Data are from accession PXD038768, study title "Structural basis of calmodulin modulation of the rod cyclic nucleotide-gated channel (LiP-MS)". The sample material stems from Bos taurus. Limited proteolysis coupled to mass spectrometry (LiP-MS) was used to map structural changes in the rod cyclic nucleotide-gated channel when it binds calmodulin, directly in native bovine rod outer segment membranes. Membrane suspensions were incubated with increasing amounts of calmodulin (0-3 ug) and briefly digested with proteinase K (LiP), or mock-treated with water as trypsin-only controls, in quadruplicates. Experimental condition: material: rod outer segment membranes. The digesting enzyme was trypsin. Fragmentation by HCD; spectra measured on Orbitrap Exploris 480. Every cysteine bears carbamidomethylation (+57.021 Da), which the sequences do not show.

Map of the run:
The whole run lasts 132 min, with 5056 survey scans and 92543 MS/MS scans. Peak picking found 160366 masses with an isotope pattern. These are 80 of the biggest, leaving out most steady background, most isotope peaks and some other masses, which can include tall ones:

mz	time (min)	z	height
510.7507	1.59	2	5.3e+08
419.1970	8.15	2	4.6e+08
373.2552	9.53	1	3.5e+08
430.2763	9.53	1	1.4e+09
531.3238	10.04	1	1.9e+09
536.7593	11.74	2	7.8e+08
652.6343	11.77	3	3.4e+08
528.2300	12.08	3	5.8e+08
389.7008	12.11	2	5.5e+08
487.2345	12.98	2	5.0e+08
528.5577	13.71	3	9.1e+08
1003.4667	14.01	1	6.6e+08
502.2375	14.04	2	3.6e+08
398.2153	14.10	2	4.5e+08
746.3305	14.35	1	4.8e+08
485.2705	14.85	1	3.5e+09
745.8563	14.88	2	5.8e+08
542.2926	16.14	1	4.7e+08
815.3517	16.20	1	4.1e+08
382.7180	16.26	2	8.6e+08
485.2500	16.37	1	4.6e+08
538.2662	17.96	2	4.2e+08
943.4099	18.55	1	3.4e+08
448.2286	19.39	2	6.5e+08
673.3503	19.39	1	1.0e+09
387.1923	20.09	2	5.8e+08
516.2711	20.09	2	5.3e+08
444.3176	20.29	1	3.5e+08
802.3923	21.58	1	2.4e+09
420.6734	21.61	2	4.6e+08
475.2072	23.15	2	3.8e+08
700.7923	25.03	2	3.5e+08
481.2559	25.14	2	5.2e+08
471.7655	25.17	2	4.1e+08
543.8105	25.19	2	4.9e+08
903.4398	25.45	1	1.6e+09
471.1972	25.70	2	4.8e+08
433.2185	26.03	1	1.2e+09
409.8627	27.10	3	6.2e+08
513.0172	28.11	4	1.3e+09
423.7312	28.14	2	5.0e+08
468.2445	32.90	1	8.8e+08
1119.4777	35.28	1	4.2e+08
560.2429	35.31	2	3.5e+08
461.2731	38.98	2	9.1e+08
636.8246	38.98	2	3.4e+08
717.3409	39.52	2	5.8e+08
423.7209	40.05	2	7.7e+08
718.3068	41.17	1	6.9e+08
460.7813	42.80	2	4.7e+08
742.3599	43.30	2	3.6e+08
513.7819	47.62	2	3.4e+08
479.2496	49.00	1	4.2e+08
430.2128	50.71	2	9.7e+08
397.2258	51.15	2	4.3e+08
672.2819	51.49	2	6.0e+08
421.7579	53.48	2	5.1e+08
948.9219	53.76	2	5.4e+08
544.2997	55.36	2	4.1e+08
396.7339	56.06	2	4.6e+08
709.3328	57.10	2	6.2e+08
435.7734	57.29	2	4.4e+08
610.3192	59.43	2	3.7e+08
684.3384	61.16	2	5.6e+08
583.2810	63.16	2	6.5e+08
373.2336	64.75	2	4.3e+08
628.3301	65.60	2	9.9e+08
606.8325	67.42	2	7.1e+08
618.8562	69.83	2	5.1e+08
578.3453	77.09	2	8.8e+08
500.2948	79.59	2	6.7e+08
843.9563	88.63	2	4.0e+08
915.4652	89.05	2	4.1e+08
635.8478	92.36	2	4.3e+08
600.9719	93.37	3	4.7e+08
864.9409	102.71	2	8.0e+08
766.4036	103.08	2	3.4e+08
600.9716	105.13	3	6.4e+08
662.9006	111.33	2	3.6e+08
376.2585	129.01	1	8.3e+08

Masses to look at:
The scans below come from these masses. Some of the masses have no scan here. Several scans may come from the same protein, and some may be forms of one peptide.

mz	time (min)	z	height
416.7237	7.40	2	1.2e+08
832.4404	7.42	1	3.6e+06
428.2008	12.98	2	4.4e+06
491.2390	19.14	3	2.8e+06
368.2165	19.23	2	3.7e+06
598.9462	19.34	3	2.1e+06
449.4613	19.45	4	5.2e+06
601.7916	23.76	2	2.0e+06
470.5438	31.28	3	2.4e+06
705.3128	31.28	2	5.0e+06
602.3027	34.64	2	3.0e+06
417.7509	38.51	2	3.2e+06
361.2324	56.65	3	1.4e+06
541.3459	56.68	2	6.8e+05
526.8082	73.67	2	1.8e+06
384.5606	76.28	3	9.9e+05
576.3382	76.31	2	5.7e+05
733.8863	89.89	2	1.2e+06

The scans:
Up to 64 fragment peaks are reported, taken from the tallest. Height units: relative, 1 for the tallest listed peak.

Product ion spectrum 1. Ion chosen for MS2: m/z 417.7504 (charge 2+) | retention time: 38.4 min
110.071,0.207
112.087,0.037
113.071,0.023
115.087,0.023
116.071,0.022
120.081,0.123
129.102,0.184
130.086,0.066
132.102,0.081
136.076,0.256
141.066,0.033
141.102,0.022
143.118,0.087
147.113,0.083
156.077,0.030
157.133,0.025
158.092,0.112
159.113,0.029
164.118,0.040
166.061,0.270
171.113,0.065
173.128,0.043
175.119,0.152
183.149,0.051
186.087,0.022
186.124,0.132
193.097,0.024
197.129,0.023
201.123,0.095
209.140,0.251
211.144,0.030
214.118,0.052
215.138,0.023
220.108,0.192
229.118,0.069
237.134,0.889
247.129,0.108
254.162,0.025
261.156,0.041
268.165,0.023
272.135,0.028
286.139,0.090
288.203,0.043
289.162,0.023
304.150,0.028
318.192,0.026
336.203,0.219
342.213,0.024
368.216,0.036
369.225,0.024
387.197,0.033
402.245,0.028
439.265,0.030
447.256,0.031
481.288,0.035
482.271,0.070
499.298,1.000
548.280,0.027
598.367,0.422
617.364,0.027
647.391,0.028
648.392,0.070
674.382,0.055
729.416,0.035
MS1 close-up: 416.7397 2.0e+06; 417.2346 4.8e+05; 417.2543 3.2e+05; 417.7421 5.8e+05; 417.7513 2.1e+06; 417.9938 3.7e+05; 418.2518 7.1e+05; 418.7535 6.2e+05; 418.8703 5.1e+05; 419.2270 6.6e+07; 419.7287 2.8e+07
Candidate: VHVPLGGR 0.99
From: Sodium-driven chloride bicarbonate exchanger (SLC4A10, Q32LP4)
Fragment assignments:
| m/z | ion |
|---|---|
| 110.07 | imm H |
| 112.09 | imm R-NH3 |
| 143.12 | int. LG-CO |
| 158.09 | y(1)-NH3 |
| 171.11 | int. LG |
| 175.12 | y(1) |
| 183.15 | int. PL-CO |
| 197.13 | int. VP |
| 209.14 | a(2) |
| 211.14 | int. PL |
| 237.13 | b(2) |
| 268.17 | int. PLG |
| 272.14 | y(3)-NH3 |
| 289.16 | y(3) |
| 318.19 | b(3)-H2O |
| 336.20 | b(3) |
| 368.22 | y(7)(2+) |
| 402.25 | y(4) |
| 482.27 | y(5)-NH3 |
| 499.30 | y(5) |
| 598.37 | y(6) |

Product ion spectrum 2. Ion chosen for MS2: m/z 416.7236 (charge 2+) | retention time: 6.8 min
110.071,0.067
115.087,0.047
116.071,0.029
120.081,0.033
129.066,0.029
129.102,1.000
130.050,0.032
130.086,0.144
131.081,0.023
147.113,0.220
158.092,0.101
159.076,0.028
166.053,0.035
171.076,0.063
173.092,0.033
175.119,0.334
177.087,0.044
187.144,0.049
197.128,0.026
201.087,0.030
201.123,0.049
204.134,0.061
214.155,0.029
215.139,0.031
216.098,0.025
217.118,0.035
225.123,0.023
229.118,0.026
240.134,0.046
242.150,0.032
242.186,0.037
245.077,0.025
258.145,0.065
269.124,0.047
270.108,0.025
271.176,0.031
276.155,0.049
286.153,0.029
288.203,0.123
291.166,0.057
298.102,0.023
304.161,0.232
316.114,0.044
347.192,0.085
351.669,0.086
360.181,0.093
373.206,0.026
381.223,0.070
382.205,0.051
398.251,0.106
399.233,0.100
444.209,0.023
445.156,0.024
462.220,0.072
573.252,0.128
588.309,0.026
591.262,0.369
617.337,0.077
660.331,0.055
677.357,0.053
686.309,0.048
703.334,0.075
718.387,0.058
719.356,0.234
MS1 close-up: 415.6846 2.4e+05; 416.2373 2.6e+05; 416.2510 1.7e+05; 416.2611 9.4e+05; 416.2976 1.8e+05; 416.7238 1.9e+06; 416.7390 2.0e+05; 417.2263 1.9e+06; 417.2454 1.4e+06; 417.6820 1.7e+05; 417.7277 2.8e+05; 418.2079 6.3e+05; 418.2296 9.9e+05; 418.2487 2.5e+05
Candidate: LKEDAEK 0.90
Fragment assignments:
| m/z | ion |
|---|---|
| 129.10 | y(1)-H2O |
| 130.09 | y(1)-NH3 |
| 147.11 | y(1) |
| 242.19 | b(2) |
| 258.15 | y(2)-H2O |
| 276.16 | y(2) |
| 298.10 | int. EDA-H2O |
| 316.11 | int. EDA |
| 347.19 | y(3) |
| 351.67 | y(6)-NH3(2+) |
| 360.18 | y(6)(2+) |
| 444.21 | y(4)-H2O |
| 445.16 | int. EDAE |
| 462.22 | y(4) |
| 573.25 | y(5)-H2O |
| 591.26 | y(5) |
| 719.36 | y(6) |

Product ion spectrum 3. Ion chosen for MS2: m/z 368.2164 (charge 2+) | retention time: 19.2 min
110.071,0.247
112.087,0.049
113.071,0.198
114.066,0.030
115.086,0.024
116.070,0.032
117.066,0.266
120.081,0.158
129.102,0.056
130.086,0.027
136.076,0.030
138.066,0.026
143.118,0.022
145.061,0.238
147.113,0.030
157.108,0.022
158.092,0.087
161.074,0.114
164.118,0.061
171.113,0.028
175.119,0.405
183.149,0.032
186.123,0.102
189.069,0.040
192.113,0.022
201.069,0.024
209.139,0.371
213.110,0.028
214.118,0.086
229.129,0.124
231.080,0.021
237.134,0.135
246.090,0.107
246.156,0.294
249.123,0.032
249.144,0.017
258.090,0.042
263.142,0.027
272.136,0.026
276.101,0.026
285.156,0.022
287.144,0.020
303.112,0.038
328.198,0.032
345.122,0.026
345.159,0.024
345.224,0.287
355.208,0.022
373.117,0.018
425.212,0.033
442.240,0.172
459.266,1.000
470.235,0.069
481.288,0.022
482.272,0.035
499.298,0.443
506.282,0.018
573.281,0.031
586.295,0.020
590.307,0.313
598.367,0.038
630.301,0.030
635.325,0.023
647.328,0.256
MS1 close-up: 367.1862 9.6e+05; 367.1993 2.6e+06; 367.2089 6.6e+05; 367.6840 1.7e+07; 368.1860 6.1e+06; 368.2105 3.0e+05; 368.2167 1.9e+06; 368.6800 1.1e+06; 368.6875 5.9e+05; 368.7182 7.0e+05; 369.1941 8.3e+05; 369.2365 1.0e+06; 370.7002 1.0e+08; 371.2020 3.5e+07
Relative to scan 1, this peptide measures about 99.07 Da lighter. Shared peaks include scan 1's y(1), y(5) and y(6). Moved by the same mass: that scan's b(3) to 237.13 (b(2) here).
Candidate: HVPLGGR 0.85
From: Sodium-driven chloride bicarbonate exchanger (SLC4A10, Q32LP4)
Fragment assignments:
| m/z | ion |
|---|---|
| 110.07 | imm H |
| 112.09 | imm R-NH3 |
| 157.11 | y(1)-H2O |
| 158.09 | y(1)-NH3 |
| 175.12 | y(1) |
| 209.14 | a(2) |
| 237.13 | b(2) |
| 272.14 | y(3)-NH3 |
| 482.27 | y(5)-NH3 |
| 499.30 | y(5) |
| 598.37 | y(6) |

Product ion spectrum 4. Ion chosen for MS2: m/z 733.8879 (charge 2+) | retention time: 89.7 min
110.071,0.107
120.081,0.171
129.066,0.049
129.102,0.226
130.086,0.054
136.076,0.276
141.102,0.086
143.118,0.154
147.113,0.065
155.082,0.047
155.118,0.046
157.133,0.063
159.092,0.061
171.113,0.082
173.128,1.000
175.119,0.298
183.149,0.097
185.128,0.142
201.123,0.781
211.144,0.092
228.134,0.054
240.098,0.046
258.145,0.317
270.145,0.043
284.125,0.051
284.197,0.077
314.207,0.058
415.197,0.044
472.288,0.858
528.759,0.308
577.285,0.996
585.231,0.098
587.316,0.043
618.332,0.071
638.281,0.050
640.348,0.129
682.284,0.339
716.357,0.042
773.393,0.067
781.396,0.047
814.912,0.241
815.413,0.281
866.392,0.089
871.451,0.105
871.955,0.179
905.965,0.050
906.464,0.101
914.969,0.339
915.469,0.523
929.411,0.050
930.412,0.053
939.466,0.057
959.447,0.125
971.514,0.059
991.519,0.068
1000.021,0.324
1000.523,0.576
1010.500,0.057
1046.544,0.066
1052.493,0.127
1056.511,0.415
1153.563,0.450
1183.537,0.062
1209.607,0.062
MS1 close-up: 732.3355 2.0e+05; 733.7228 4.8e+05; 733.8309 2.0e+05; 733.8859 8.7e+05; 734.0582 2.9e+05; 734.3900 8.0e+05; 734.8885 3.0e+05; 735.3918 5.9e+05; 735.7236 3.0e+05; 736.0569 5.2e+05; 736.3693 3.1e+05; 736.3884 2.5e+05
Candidate: TVLPPGEWDPSIR 0.99
From: Sodium-driven chloride bicarbonate exchanger (SLC4A10, Q32LP4)
Fragment assignments:
| m/z | ion |
|---|---|
| 155.08 | int. PG |
| 159.09 | imm W |
| 173.13 | a(2) |
| 175.12 | y(1) |
| 183.15 | int. LP-CO |
| 201.12 | b(2) |
| 211.14 | int. LP |
| 284.13 | int. PGE |
| 314.21 | b(3) |
| 472.29 | y(4) |
| 528.76 | y(9)(2+) |
| 577.29 | y(10)(2+) |
| 585.23 | int. PGEWD |
| 587.32 | y(5) |
| 682.28 | int. PPGEWD |
| 773.39 | y(6) |
| 1056.51 | y(9) |
| 1153.56 | y(10) |

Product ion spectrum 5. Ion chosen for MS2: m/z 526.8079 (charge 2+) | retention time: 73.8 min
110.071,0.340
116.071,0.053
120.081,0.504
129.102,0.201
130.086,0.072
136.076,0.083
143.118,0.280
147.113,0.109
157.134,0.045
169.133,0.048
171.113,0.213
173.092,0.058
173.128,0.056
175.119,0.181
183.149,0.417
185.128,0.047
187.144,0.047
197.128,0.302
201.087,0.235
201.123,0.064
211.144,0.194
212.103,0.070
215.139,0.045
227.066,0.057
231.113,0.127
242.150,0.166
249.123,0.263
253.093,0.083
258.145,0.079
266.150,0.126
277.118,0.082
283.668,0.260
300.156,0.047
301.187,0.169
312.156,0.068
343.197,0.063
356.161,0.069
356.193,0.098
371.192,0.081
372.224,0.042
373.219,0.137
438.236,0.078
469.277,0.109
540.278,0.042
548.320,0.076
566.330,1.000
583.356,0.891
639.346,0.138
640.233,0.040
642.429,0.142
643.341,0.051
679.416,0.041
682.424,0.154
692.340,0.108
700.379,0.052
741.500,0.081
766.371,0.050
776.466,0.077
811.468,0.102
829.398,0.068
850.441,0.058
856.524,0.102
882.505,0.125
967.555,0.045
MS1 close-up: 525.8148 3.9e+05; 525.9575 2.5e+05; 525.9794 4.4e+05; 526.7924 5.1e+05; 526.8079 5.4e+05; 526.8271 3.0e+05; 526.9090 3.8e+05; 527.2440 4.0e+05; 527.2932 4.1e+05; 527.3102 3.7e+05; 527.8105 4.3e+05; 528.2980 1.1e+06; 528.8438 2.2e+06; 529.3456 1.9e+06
Candidate: GLAEVPIPTR 0.99
From: Sodium-driven chloride bicarbonate exchanger (SLC4A10, Q32LP4)
Fragment assignments:
| m/z | ion |
|---|---|
| 143.12 | a(2) |
| 157.13 | int. LA-CO |
| 169.13 | int. VP-CO |
| 171.11 | b(2) |
| 173.09 | int. AE-CO |
| 175.12 | y(1) |
| 183.15 | int. PI-CO |
| 185.13 | int. LA |
| 197.13 | int. VP |
| 201.09 | int. AE |
| 211.14 | int. PI |
| 242.15 | b(3) |
| 283.67 | y(5)-NH3(2+) |
| 300.16 | int. AEV |
| 343.20 | a(4) |
| 356.19 | y(3)-NH3 |
| 371.19 | b(4) |
| 373.22 | y(3) |
| 469.28 | y(4)-NH3 |
| 566.33 | y(5)-NH3 |
| 583.36 | y(5) |
| 682.42 | y(6) |
| 811.47 | y(7) |
| 882.51 | y(8) |

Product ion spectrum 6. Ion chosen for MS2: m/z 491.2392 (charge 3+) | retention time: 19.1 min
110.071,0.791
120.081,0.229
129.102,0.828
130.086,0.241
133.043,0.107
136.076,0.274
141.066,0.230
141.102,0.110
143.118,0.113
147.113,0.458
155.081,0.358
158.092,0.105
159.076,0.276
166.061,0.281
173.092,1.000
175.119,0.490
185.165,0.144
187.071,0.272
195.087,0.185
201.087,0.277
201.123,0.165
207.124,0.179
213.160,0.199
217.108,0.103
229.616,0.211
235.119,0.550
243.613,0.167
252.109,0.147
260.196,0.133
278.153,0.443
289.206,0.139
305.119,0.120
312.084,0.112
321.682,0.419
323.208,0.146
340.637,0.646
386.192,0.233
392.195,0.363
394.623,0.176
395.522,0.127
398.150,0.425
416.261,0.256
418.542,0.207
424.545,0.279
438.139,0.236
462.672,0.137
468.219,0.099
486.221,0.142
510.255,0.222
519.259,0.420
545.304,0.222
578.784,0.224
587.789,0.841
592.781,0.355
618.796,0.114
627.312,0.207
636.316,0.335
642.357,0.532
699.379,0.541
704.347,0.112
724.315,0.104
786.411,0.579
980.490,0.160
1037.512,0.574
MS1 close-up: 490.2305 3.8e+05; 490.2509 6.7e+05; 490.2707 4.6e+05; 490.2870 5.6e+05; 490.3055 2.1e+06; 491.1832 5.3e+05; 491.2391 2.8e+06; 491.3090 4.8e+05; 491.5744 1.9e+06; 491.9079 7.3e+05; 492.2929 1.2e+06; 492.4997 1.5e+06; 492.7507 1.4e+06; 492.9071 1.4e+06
Candidate: AEPHGGHSGPELQR 0.99
From: Sodium-driven chloride bicarbonate exchanger (SLC4A10, Q32LP4)
Fragment assignments:
| m/z | ion |
|---|---|
| 110.07 | imm H |
| 155.08 | int. GP |
| 158.09 | y(1)-NH3 |
| 173.09 | a(2) |
| 175.12 | y(1) |
| 195.09 | int. HG |
| 201.09 | b(2) |
| 207.12 | int. PH-CO |
| 235.12 | int. PH |
| 252.11 | int. HGG |
| 321.68 | y(5)(2+) |
| 392.20 | y(11)(3+) |
| 416.26 | y(3) |
| 424.55 | y(12)(3+) |
| 486.22 | int. PHGGH |
| 510.26 | y(10)-H2O(2+) |
| 519.26 | y(10)(2+) |
| 545.30 | y(4) |
| 578.78 | y(11)-H2O(2+) |
| 587.79 | y(11)(2+) |
| 627.31 | y(12)-H2O(2+) |
| 636.32 | y(12)(2+) |
| 642.36 | y(5) |
| 699.38 | y(6) |
| 786.41 | y(7) |
| 980.49 | y(9) |
| 1037.51 | y(10) |

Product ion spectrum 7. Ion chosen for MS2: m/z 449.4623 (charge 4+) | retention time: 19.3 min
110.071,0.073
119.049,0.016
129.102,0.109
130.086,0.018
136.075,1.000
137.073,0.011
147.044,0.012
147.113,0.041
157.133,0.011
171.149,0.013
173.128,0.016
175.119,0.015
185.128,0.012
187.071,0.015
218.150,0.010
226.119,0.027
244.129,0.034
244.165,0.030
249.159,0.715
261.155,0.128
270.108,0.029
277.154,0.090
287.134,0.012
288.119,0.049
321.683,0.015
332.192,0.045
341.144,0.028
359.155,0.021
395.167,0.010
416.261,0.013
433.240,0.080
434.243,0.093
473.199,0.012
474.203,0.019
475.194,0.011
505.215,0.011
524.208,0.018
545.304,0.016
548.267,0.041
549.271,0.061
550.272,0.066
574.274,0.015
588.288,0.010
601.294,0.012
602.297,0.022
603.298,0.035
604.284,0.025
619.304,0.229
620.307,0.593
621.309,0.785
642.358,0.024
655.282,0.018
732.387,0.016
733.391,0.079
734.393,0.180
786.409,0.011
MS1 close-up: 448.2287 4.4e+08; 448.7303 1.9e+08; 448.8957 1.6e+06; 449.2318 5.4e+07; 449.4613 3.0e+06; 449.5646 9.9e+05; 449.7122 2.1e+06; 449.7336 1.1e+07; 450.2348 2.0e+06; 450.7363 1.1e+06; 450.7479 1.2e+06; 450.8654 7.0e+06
Against scan 6, the neutral mass is about 323.12 Da heavier. The peaks in common include scan 6's y(1), y(3), y(4), y(5), y(5)(2+) and y(7). Moved by the same mass: that scan's b(2) to 524.21 (b(5) here).
Candidate: HGEAEPHGGHSGPELQR 0.90
From: Sodium-driven chloride bicarbonate exchanger (SLC4A10, Q32LP4)
Fragment assignments:
| m/z | ion |
|---|---|
| 110.07 | imm H |
| 175.12 | y(1) |
| 321.68 | y(5)(2+) |
| 395.17 | b(4) |
| 416.26 | y(3) |
| 505.22 | b(10)(2+) |
| 524.21 | b(5) |
| 545.30 | y(4) |
| 642.36 | y(5) |
| 786.41 | y(7) |

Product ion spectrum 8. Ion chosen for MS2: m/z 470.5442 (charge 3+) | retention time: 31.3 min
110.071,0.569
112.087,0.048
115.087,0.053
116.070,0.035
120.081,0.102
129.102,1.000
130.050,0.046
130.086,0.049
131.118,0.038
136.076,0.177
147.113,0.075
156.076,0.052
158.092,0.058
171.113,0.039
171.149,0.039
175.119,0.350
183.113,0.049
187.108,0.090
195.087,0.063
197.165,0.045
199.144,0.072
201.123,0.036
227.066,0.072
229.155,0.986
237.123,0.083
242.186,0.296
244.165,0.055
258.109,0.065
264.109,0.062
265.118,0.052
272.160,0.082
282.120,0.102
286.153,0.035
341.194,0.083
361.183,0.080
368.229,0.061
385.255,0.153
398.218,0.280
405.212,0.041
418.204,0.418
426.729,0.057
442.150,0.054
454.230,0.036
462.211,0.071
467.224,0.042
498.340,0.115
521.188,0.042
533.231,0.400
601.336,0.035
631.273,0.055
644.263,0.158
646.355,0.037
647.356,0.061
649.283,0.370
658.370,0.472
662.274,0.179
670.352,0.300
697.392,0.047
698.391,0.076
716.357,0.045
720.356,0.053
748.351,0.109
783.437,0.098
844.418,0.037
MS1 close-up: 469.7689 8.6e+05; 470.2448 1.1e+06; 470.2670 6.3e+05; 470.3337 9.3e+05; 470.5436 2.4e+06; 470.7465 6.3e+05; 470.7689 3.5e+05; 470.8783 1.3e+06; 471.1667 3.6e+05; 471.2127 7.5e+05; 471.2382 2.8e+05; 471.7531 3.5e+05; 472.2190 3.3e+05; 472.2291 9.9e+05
Candidate: KFEEDVEDGGER 0.99
From: Sodium-driven chloride bicarbonate exchanger (SLC4A10, Q32LP4)
Fragment assignments:
| m/z | ion |
|---|---|
| 112.09 | imm R-NH3 |
| 120.08 | imm F |
| 158.09 | y(1)-NH3 |
| 175.12 | y(1) |
| 286.15 | y(2)-H2O |
| 361.18 | y(3) |
| 405.21 | b(3) |
| 418.20 | y(4) |
| 521.19 | int. FEED |
| 533.23 | y(5) |
| 631.27 | b(5)-H2O |
| 644.26 | y(6)-H2O |
| 649.28 | b(5) |
| 662.27 | y(6) |
| 720.36 | a(6) |
| 748.35 | b(6) |

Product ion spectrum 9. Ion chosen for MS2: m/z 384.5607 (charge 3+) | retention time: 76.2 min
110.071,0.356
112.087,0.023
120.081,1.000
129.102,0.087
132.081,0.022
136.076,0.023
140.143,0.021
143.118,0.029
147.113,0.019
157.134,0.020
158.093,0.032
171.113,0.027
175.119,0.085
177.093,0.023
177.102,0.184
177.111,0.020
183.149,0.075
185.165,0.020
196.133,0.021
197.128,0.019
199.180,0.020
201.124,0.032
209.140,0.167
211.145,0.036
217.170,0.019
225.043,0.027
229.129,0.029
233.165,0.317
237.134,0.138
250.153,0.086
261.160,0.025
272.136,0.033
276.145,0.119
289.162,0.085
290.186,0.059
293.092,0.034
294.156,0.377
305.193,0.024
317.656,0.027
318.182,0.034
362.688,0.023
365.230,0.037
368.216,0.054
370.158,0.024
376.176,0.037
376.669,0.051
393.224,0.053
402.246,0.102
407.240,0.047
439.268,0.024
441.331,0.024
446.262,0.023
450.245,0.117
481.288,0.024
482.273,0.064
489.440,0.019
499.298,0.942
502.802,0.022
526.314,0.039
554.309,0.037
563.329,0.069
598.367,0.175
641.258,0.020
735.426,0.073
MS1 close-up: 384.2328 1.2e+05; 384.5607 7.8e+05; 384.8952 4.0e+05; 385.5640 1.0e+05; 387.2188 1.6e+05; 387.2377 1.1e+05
Against scan 1, the neutral mass is about 317.17 Da heavier. Shared peaks include scan 1's y(1), y(3), y(4), y(5), y(6) and y(7)(2+). Shifted by that mass: scan 1's b(2) to 554.31 (b(5) here).
Candidate: FIGVHVPLGGR 0.99
From: Sodium-driven chloride bicarbonate exchanger (SLC4A10, Q32LP4)
Fragment assignments:
| m/z | ion |
|---|---|
| 110.07 | imm H |
| 112.09 | imm R-NH3 |
| 120.08 | imm F |
| 143.12 | int. IG-CO |
| 158.09 | y(1)-NH3 |
| 171.11 | int. IG |
| 175.12 | y(1) |
| 183.15 | int. PL-CO |
| 197.13 | int. VP |
| 209.14 | int. VH-CO |
| 211.15 | int. PL |
| 233.17 | a(2) |
| 237.13 | int. VH |
| 250.15 | y(5)(2+) |
| 261.16 | b(2) |
| 272.14 | y(3)-NH3 |
| 289.16 | y(3) |
| 290.19 | a(3) |
| 294.16 | int. GVH |
| 318.18 | b(3) |
| 368.22 | y(7)(2+) |
| 393.22 | int. GVHV |
| 402.25 | y(4) |
| 407.24 | int. IGVH |
| 446.26 | y(9)(2+) |
| 482.27 | y(5)-NH3 |
| 499.30 | y(5) |
| 502.80 | y(10)(2+) |
| 526.31 | a(5) |
| 554.31 | b(5) |
| 598.37 | y(6) |
| 735.43 | y(7) |

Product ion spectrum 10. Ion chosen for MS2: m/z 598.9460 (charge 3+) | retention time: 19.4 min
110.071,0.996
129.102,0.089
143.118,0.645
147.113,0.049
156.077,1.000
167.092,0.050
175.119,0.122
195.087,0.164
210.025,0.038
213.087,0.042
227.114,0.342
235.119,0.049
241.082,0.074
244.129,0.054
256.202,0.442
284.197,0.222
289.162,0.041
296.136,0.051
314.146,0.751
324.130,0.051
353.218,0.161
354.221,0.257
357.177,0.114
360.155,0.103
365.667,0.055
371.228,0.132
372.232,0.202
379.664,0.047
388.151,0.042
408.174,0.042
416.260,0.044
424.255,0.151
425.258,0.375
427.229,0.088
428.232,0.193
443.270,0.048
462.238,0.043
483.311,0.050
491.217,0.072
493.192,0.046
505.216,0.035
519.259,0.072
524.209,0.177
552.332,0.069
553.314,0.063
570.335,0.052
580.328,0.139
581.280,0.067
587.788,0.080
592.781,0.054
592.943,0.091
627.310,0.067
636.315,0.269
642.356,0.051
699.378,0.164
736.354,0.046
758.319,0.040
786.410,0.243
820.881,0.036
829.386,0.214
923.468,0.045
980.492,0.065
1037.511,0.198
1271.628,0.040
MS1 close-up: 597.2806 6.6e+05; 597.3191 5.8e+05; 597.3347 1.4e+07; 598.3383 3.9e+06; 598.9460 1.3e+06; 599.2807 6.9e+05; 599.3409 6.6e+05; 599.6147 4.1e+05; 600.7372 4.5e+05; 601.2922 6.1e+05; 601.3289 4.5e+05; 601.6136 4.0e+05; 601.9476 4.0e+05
The same neutral mass as scan 7, at another charge and at about the same time. The peaks in common include that scan's b(5), b(10)(2+), y(1), y(3), y(5) and y(7).
Candidate: HGEAEPHGGHSGPELQR 0.99
From: Sodium-driven chloride bicarbonate exchanger (SLC4A10, Q32LP4)
Fragment assignments:
| m/z | ion |
|---|---|
| 110.07 | imm H |
| 167.09 | a(2) |
| 175.12 | y(1) |
| 195.09 | b(2) |
| 296.14 | a(3) |
| 324.13 | b(3) |
| 379.66 | b(7)(2+) |
| 408.17 | b(8)(2+) |
| 416.26 | y(3) |
| 462.24 | y(8)(2+) |
| 505.22 | b(10)(2+) |
| 519.26 | y(10)(2+) |
| 524.21 | b(5) |
| 587.79 | y(11)(2+) |
| 592.94 | precursor-H2O(3+) |
| 627.31 | y(12)-H2O(2+) |
| 636.32 | y(12)(2+) |
| 642.36 | y(5) |
| 699.38 | y(6) |
| 736.35 | y(14)(2+) |
| 758.32 | b(7) |
| 786.41 | y(7) |
| 820.88 | y(16)-NH3(2+) |
| 829.39 | y(16)(2+) |
| 923.47 | y(8) |
| 980.49 | y(9) |
| 1037.51 | y(10) |
| 1271.63 | y(12) |

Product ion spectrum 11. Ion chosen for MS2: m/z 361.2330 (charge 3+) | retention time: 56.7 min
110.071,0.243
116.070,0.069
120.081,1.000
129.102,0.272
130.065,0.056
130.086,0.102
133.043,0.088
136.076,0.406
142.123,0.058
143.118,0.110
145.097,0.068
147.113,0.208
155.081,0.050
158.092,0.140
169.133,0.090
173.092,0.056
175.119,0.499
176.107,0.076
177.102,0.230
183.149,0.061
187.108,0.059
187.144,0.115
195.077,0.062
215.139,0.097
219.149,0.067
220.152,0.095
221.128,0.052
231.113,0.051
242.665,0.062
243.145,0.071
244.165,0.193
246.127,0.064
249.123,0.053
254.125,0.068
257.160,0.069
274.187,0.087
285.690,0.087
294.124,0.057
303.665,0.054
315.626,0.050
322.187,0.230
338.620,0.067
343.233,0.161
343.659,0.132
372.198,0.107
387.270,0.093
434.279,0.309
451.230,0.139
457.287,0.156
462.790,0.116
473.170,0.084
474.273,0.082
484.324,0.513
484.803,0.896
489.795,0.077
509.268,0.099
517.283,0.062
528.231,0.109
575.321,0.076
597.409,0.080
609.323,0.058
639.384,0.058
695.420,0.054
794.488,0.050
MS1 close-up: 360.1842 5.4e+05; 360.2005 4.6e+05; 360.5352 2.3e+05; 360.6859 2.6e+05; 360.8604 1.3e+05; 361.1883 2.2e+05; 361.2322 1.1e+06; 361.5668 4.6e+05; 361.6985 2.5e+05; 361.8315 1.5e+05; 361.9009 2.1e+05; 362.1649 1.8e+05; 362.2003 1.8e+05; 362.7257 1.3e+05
Candidate: LTNRIPIVR 0.99
From: Sodium-driven chloride bicarbonate exchanger (SLC4A10, Q32LP4)
Fragment assignments:
| m/z | ion |
|---|---|
| 158.09 | y(1)-NH3 |
| 175.12 | y(1) |
| 187.14 | a(2) |
| 215.14 | b(2) |
| 242.67 | y(4)(2+) |
| 243.15 | b(4)(2+) |
| 257.16 | y(2)-NH3 |
| 274.19 | y(2) |
| 372.20 | int. TNR |
| 387.27 | y(3) |
| 434.28 | y(7)(2+) |
| 484.32 | y(4) |
| 484.80 | y(8)(2+) |
| 597.41 | y(5) |
| 695.42 | b(6) |

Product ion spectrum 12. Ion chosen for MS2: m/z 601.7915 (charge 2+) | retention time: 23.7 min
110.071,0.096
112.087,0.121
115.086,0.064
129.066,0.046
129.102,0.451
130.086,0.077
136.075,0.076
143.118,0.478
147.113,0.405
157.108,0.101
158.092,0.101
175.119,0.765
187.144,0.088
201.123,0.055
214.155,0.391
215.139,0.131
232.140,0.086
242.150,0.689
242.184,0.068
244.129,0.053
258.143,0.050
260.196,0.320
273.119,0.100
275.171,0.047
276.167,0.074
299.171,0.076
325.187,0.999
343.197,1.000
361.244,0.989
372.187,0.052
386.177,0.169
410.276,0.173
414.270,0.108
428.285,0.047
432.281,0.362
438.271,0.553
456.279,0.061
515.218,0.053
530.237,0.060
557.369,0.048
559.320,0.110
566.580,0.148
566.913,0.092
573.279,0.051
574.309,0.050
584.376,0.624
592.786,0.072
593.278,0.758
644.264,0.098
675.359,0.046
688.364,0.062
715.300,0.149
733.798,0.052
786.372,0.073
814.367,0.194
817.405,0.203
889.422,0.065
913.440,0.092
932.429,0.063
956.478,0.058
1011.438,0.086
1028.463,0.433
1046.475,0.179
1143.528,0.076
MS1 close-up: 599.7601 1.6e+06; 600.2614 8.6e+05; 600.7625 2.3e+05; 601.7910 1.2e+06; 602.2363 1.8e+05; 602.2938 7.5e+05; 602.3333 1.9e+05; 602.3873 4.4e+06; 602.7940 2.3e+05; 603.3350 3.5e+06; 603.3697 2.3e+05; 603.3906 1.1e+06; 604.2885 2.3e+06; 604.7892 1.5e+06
Candidate: RNDEEAVVDR 0.99
From: Sodium-driven chloride bicarbonate exchanger (SLC4A10, Q32LP4)
Fragment assignments:
| m/z | ion |
|---|---|
| 112.09 | imm R-NH3 |
| 157.11 | y(1)-H2O |
| 158.09 | y(1)-NH3 |
| 175.12 | y(1) |
| 273.12 | y(2)-NH3 |
| 372.19 | y(3)-NH3 |
| 386.18 | b(3) |
| 515.22 | b(4) |
| 559.32 | y(5) |
| 592.79 | precursor-H2O(2+) |
| 593.28 | precursor-NH3(2+) |
| 644.26 | b(5) |
| 688.36 | y(6) |
| 715.30 | b(6) |
| 786.37 | a(7) |
| 814.37 | b(7) |
| 817.41 | y(7) |
| 913.44 | b(8) |
| 932.43 | y(8) |
| 1011.44 | b(9)-NH3 |
| 1028.46 | b(9) |
| 1046.48 | y(9) |

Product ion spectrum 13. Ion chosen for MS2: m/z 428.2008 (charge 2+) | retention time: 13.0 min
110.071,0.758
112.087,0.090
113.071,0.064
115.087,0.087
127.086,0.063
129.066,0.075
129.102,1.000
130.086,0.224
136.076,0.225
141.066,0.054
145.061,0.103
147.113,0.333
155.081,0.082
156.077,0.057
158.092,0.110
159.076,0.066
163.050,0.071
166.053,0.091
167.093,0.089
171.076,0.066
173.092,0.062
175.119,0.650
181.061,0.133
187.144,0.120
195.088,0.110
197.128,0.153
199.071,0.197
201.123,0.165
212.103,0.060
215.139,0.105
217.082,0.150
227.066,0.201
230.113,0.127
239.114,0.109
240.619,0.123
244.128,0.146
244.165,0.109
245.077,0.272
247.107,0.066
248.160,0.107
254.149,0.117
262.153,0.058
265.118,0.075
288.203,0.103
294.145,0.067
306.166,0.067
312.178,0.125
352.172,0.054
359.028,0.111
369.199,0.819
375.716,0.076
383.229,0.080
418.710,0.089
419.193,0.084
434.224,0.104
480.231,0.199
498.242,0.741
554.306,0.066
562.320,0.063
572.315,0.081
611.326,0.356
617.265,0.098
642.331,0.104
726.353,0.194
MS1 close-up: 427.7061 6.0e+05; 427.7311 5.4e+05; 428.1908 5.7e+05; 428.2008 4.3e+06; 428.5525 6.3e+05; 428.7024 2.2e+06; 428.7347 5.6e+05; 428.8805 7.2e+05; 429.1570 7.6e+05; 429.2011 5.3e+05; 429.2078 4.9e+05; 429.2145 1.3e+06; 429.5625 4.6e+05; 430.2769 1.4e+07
Candidate: EDLEGHR 0.99
From: Sodium-driven chloride bicarbonate exchanger (SLC4A10, Q32LP4)
Fragment assignments:
| m/z | ion |
|---|---|
| 110.07 | imm H |
| 112.09 | imm R-NH3 |
| 158.09 | y(1)-NH3 |
| 167.09 | int. GH-CO |
| 175.12 | y(1) |
| 195.09 | int. GH |
| 217.08 | a(2) |
| 227.07 | b(2)-H2O |
| 240.62 | y(4)-H2O(2+) |
| 245.08 | b(2) |
| 306.17 | y(5)(2+) |
| 312.18 | y(2) |
| 352.17 | y(3)-NH3 |
| 369.20 | y(3) |
| 419.19 | precursor-H2O(2+) |
| 480.23 | y(4)-H2O |
| 498.24 | y(4) |
| 611.33 | y(5) |
| 726.35 | y(6) |

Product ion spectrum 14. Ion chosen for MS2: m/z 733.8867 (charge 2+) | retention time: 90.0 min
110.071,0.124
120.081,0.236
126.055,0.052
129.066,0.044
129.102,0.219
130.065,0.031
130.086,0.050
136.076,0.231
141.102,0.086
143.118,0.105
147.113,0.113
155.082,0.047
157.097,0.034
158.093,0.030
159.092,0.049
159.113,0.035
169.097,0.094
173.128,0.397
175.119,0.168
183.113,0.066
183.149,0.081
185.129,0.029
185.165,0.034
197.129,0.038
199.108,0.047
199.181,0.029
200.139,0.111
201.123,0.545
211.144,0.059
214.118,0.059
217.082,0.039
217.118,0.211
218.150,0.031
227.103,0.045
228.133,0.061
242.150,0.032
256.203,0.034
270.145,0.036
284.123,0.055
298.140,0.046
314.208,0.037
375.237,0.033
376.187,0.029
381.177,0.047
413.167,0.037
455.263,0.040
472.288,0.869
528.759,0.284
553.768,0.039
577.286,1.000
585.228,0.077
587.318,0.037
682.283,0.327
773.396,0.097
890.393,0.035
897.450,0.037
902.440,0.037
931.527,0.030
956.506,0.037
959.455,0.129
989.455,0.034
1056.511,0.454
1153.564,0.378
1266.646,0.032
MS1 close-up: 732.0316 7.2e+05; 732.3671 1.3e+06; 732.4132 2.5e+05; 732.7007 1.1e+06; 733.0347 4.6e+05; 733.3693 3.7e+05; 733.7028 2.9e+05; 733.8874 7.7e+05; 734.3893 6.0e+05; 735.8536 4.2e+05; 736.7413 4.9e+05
The same precursor as scan 4 and at about the same time. Shared peaks include scan 4's y(1), y(4), y(5), y(6), y(9), y(9)(2+), y(10) and y(10)(2+).
Candidate: TVLPPGEWDPSIR 0.99
From: Sodium-driven chloride bicarbonate exchanger (SLC4A10, Q32LP4)
Fragment assignments:
| m/z | ion |
|---|---|
| 155.08 | int. PG |
| 158.09 | y(1)-NH3 |
| 159.09 | imm W |
| 173.13 | a(2) |
| 175.12 | y(1) |
| 183.11 | b(2)-H2O |
| 183.15 | int. LP-CO |
| 201.12 | b(2) |
| 211.14 | int. LP |
| 284.12 | int. PGE |
| 314.21 | b(3) |
| 375.24 | y(3) |
| 381.18 | int. PPGE |
| 455.26 | y(4)-NH3 |
| 472.29 | y(4) |
| 528.76 | y(9)(2+) |
| 577.29 | y(10)(2+) |
| 585.23 | int. PGEWD |
| 587.32 | y(5) |
| 682.28 | int. PPGEWD |
| 773.40 | y(6) |
| 902.44 | y(7) |
| 959.46 | y(8) |
| 1056.51 | y(9) |
| 1153.56 | y(10) |
| 1266.65 | y(11) |

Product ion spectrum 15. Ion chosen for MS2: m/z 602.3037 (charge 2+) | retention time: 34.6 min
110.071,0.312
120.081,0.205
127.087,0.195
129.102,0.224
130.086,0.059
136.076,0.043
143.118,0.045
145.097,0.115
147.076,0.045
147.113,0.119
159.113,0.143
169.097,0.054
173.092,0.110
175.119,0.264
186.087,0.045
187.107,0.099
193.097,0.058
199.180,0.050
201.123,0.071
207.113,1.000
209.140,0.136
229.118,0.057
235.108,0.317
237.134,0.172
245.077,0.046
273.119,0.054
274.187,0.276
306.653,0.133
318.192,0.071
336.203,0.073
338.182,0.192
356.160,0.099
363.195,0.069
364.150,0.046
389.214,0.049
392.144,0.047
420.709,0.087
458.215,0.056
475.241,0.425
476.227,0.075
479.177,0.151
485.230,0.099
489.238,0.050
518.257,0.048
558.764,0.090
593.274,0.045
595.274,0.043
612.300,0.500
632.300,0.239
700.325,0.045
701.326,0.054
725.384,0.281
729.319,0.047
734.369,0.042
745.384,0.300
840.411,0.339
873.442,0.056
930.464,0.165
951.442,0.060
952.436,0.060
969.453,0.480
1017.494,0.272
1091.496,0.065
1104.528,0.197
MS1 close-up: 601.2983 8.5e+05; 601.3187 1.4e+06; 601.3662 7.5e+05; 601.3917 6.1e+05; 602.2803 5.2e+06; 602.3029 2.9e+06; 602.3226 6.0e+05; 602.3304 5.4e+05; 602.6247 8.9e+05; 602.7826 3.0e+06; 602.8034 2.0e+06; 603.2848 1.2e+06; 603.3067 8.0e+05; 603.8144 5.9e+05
Candidate: VSSGQLNEDVR 0.99
From: Sodium-driven chloride bicarbonate exchanger (SLC4A10, Q32LP4)
Fragment assignments:
| m/z | ion |
|---|---|
| 159.11 | a(2) |
| 169.10 | b(2)-H2O |
| 175.12 | y(1) |
| 187.11 | b(2) |
| 273.12 | int. SGQ |
| 274.19 | y(2) |
| 389.21 | y(3) |
| 518.26 | y(4) |
| 632.30 | y(5) |
| 745.38 | y(6) |
| 873.44 | y(7) |
| 930.46 | y(8) |
| 1017.49 | y(9) |
| 1104.53 | y(10) |

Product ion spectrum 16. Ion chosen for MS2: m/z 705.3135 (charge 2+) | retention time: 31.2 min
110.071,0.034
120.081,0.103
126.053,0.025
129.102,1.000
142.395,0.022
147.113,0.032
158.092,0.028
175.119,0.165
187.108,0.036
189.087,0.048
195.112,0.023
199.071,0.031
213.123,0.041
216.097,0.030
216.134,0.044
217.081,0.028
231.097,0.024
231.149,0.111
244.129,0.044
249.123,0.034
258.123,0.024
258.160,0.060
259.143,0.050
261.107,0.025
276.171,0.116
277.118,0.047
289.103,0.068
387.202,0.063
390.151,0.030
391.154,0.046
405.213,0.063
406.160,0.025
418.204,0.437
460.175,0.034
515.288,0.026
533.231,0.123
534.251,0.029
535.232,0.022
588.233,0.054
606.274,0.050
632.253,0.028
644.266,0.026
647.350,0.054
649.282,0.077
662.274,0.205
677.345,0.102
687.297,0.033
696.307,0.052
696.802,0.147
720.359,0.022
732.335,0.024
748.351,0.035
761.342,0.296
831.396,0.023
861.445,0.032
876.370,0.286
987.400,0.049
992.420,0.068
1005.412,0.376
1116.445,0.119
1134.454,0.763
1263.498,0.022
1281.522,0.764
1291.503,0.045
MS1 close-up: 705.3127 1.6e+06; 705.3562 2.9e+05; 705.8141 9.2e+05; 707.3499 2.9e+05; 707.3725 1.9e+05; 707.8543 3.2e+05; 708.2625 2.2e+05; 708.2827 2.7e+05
The same neutral mass as scan 8, at another charge and at about the same time. Recurring here: that scan's b(3), b(5), b(6), y(1), y(4), y(5) and y(6).
Candidate: KFEEDVEDGGER 0.99
From: Sodium-driven chloride bicarbonate exchanger (SLC4A10, Q32LP4)
Fragment assignments:
| m/z | ion |
|---|---|
| 120.08 | imm F |
| 158.09 | y(1)-NH3 |
| 175.12 | y(1) |
| 249.12 | int. FE-CO |
| 258.16 | b(2)-H2O |
| 259.14 | b(2)-NH3 |
| 276.17 | b(2) |
| 277.12 | int. FE |
| 387.20 | b(3)-H2O |
| 405.21 | b(3) |
| 406.16 | int. FEE |
| 418.20 | y(4) |
| 533.23 | y(5) |
| 534.25 | b(4) |
| 632.25 | b(5)-NH3 |
| 644.27 | y(6)-H2O |
| 649.28 | b(5) |
| 662.27 | y(6) |
| 696.31 | precursor-H2O(2+) |
| 696.80 | precursor-NH3(2+) |
| 720.36 | a(6) |
| 748.35 | b(6) |
| 761.34 | y(7) |
| 876.37 | y(8) |
| 987.40 | y(9)-H2O |
| 992.42 | b(8) |
| 1005.41 | y(9) |
| 1116.45 | y(10)-H2O |
| 1134.45 | y(10) |
| 1281.52 | y(11) |

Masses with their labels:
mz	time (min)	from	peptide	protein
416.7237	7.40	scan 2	LKEDAEK	-
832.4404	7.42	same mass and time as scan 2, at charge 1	LKEDAEK	-
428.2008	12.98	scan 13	EDLEGHR	SLC4A10
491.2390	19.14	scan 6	AEPHGGHSGPELQR	SLC4A10
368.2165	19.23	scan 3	HVPLGGR	SLC4A10
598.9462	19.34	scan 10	HGEAEPHGGHSGPELQR	SLC4A10
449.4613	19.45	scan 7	HGEAEPHGGHSGPELQR	SLC4A10
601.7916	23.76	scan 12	RNDEEAVVDR	SLC4A10
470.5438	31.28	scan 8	KFEEDVEDGGER	SLC4A10
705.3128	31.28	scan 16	KFEEDVEDGGER	SLC4A10
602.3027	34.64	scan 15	VSSGQLNEDVR	SLC4A10
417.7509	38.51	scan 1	VHVPLGGR	SLC4A10
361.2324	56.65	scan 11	LTNRIPIVR	SLC4A10
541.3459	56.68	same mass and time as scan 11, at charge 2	LTNRIPIVR	SLC4A10
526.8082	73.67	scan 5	GLAEVPIPTR	SLC4A10
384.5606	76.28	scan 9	FIGVHVPLGGR	SLC4A10
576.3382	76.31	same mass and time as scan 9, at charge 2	FIGVHVPLGGR	SLC4A10
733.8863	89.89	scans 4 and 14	TVLPPGEWDPSIR	SLC4A10

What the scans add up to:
- Scans 1, 3, 4, 5, 6, 7, 8, 9, 10, 11, 12, 13, 14, 15 and 16: 12 peptides of Sodium-driven chloride bicarbonate exchanger (SLC4A10, Q32LP4). These scans cover residues 16-25, 39-45, 48-58, 141-152, 199-209, 228-236, 359-368, 424-436 and 461-477 of its 1117 residues.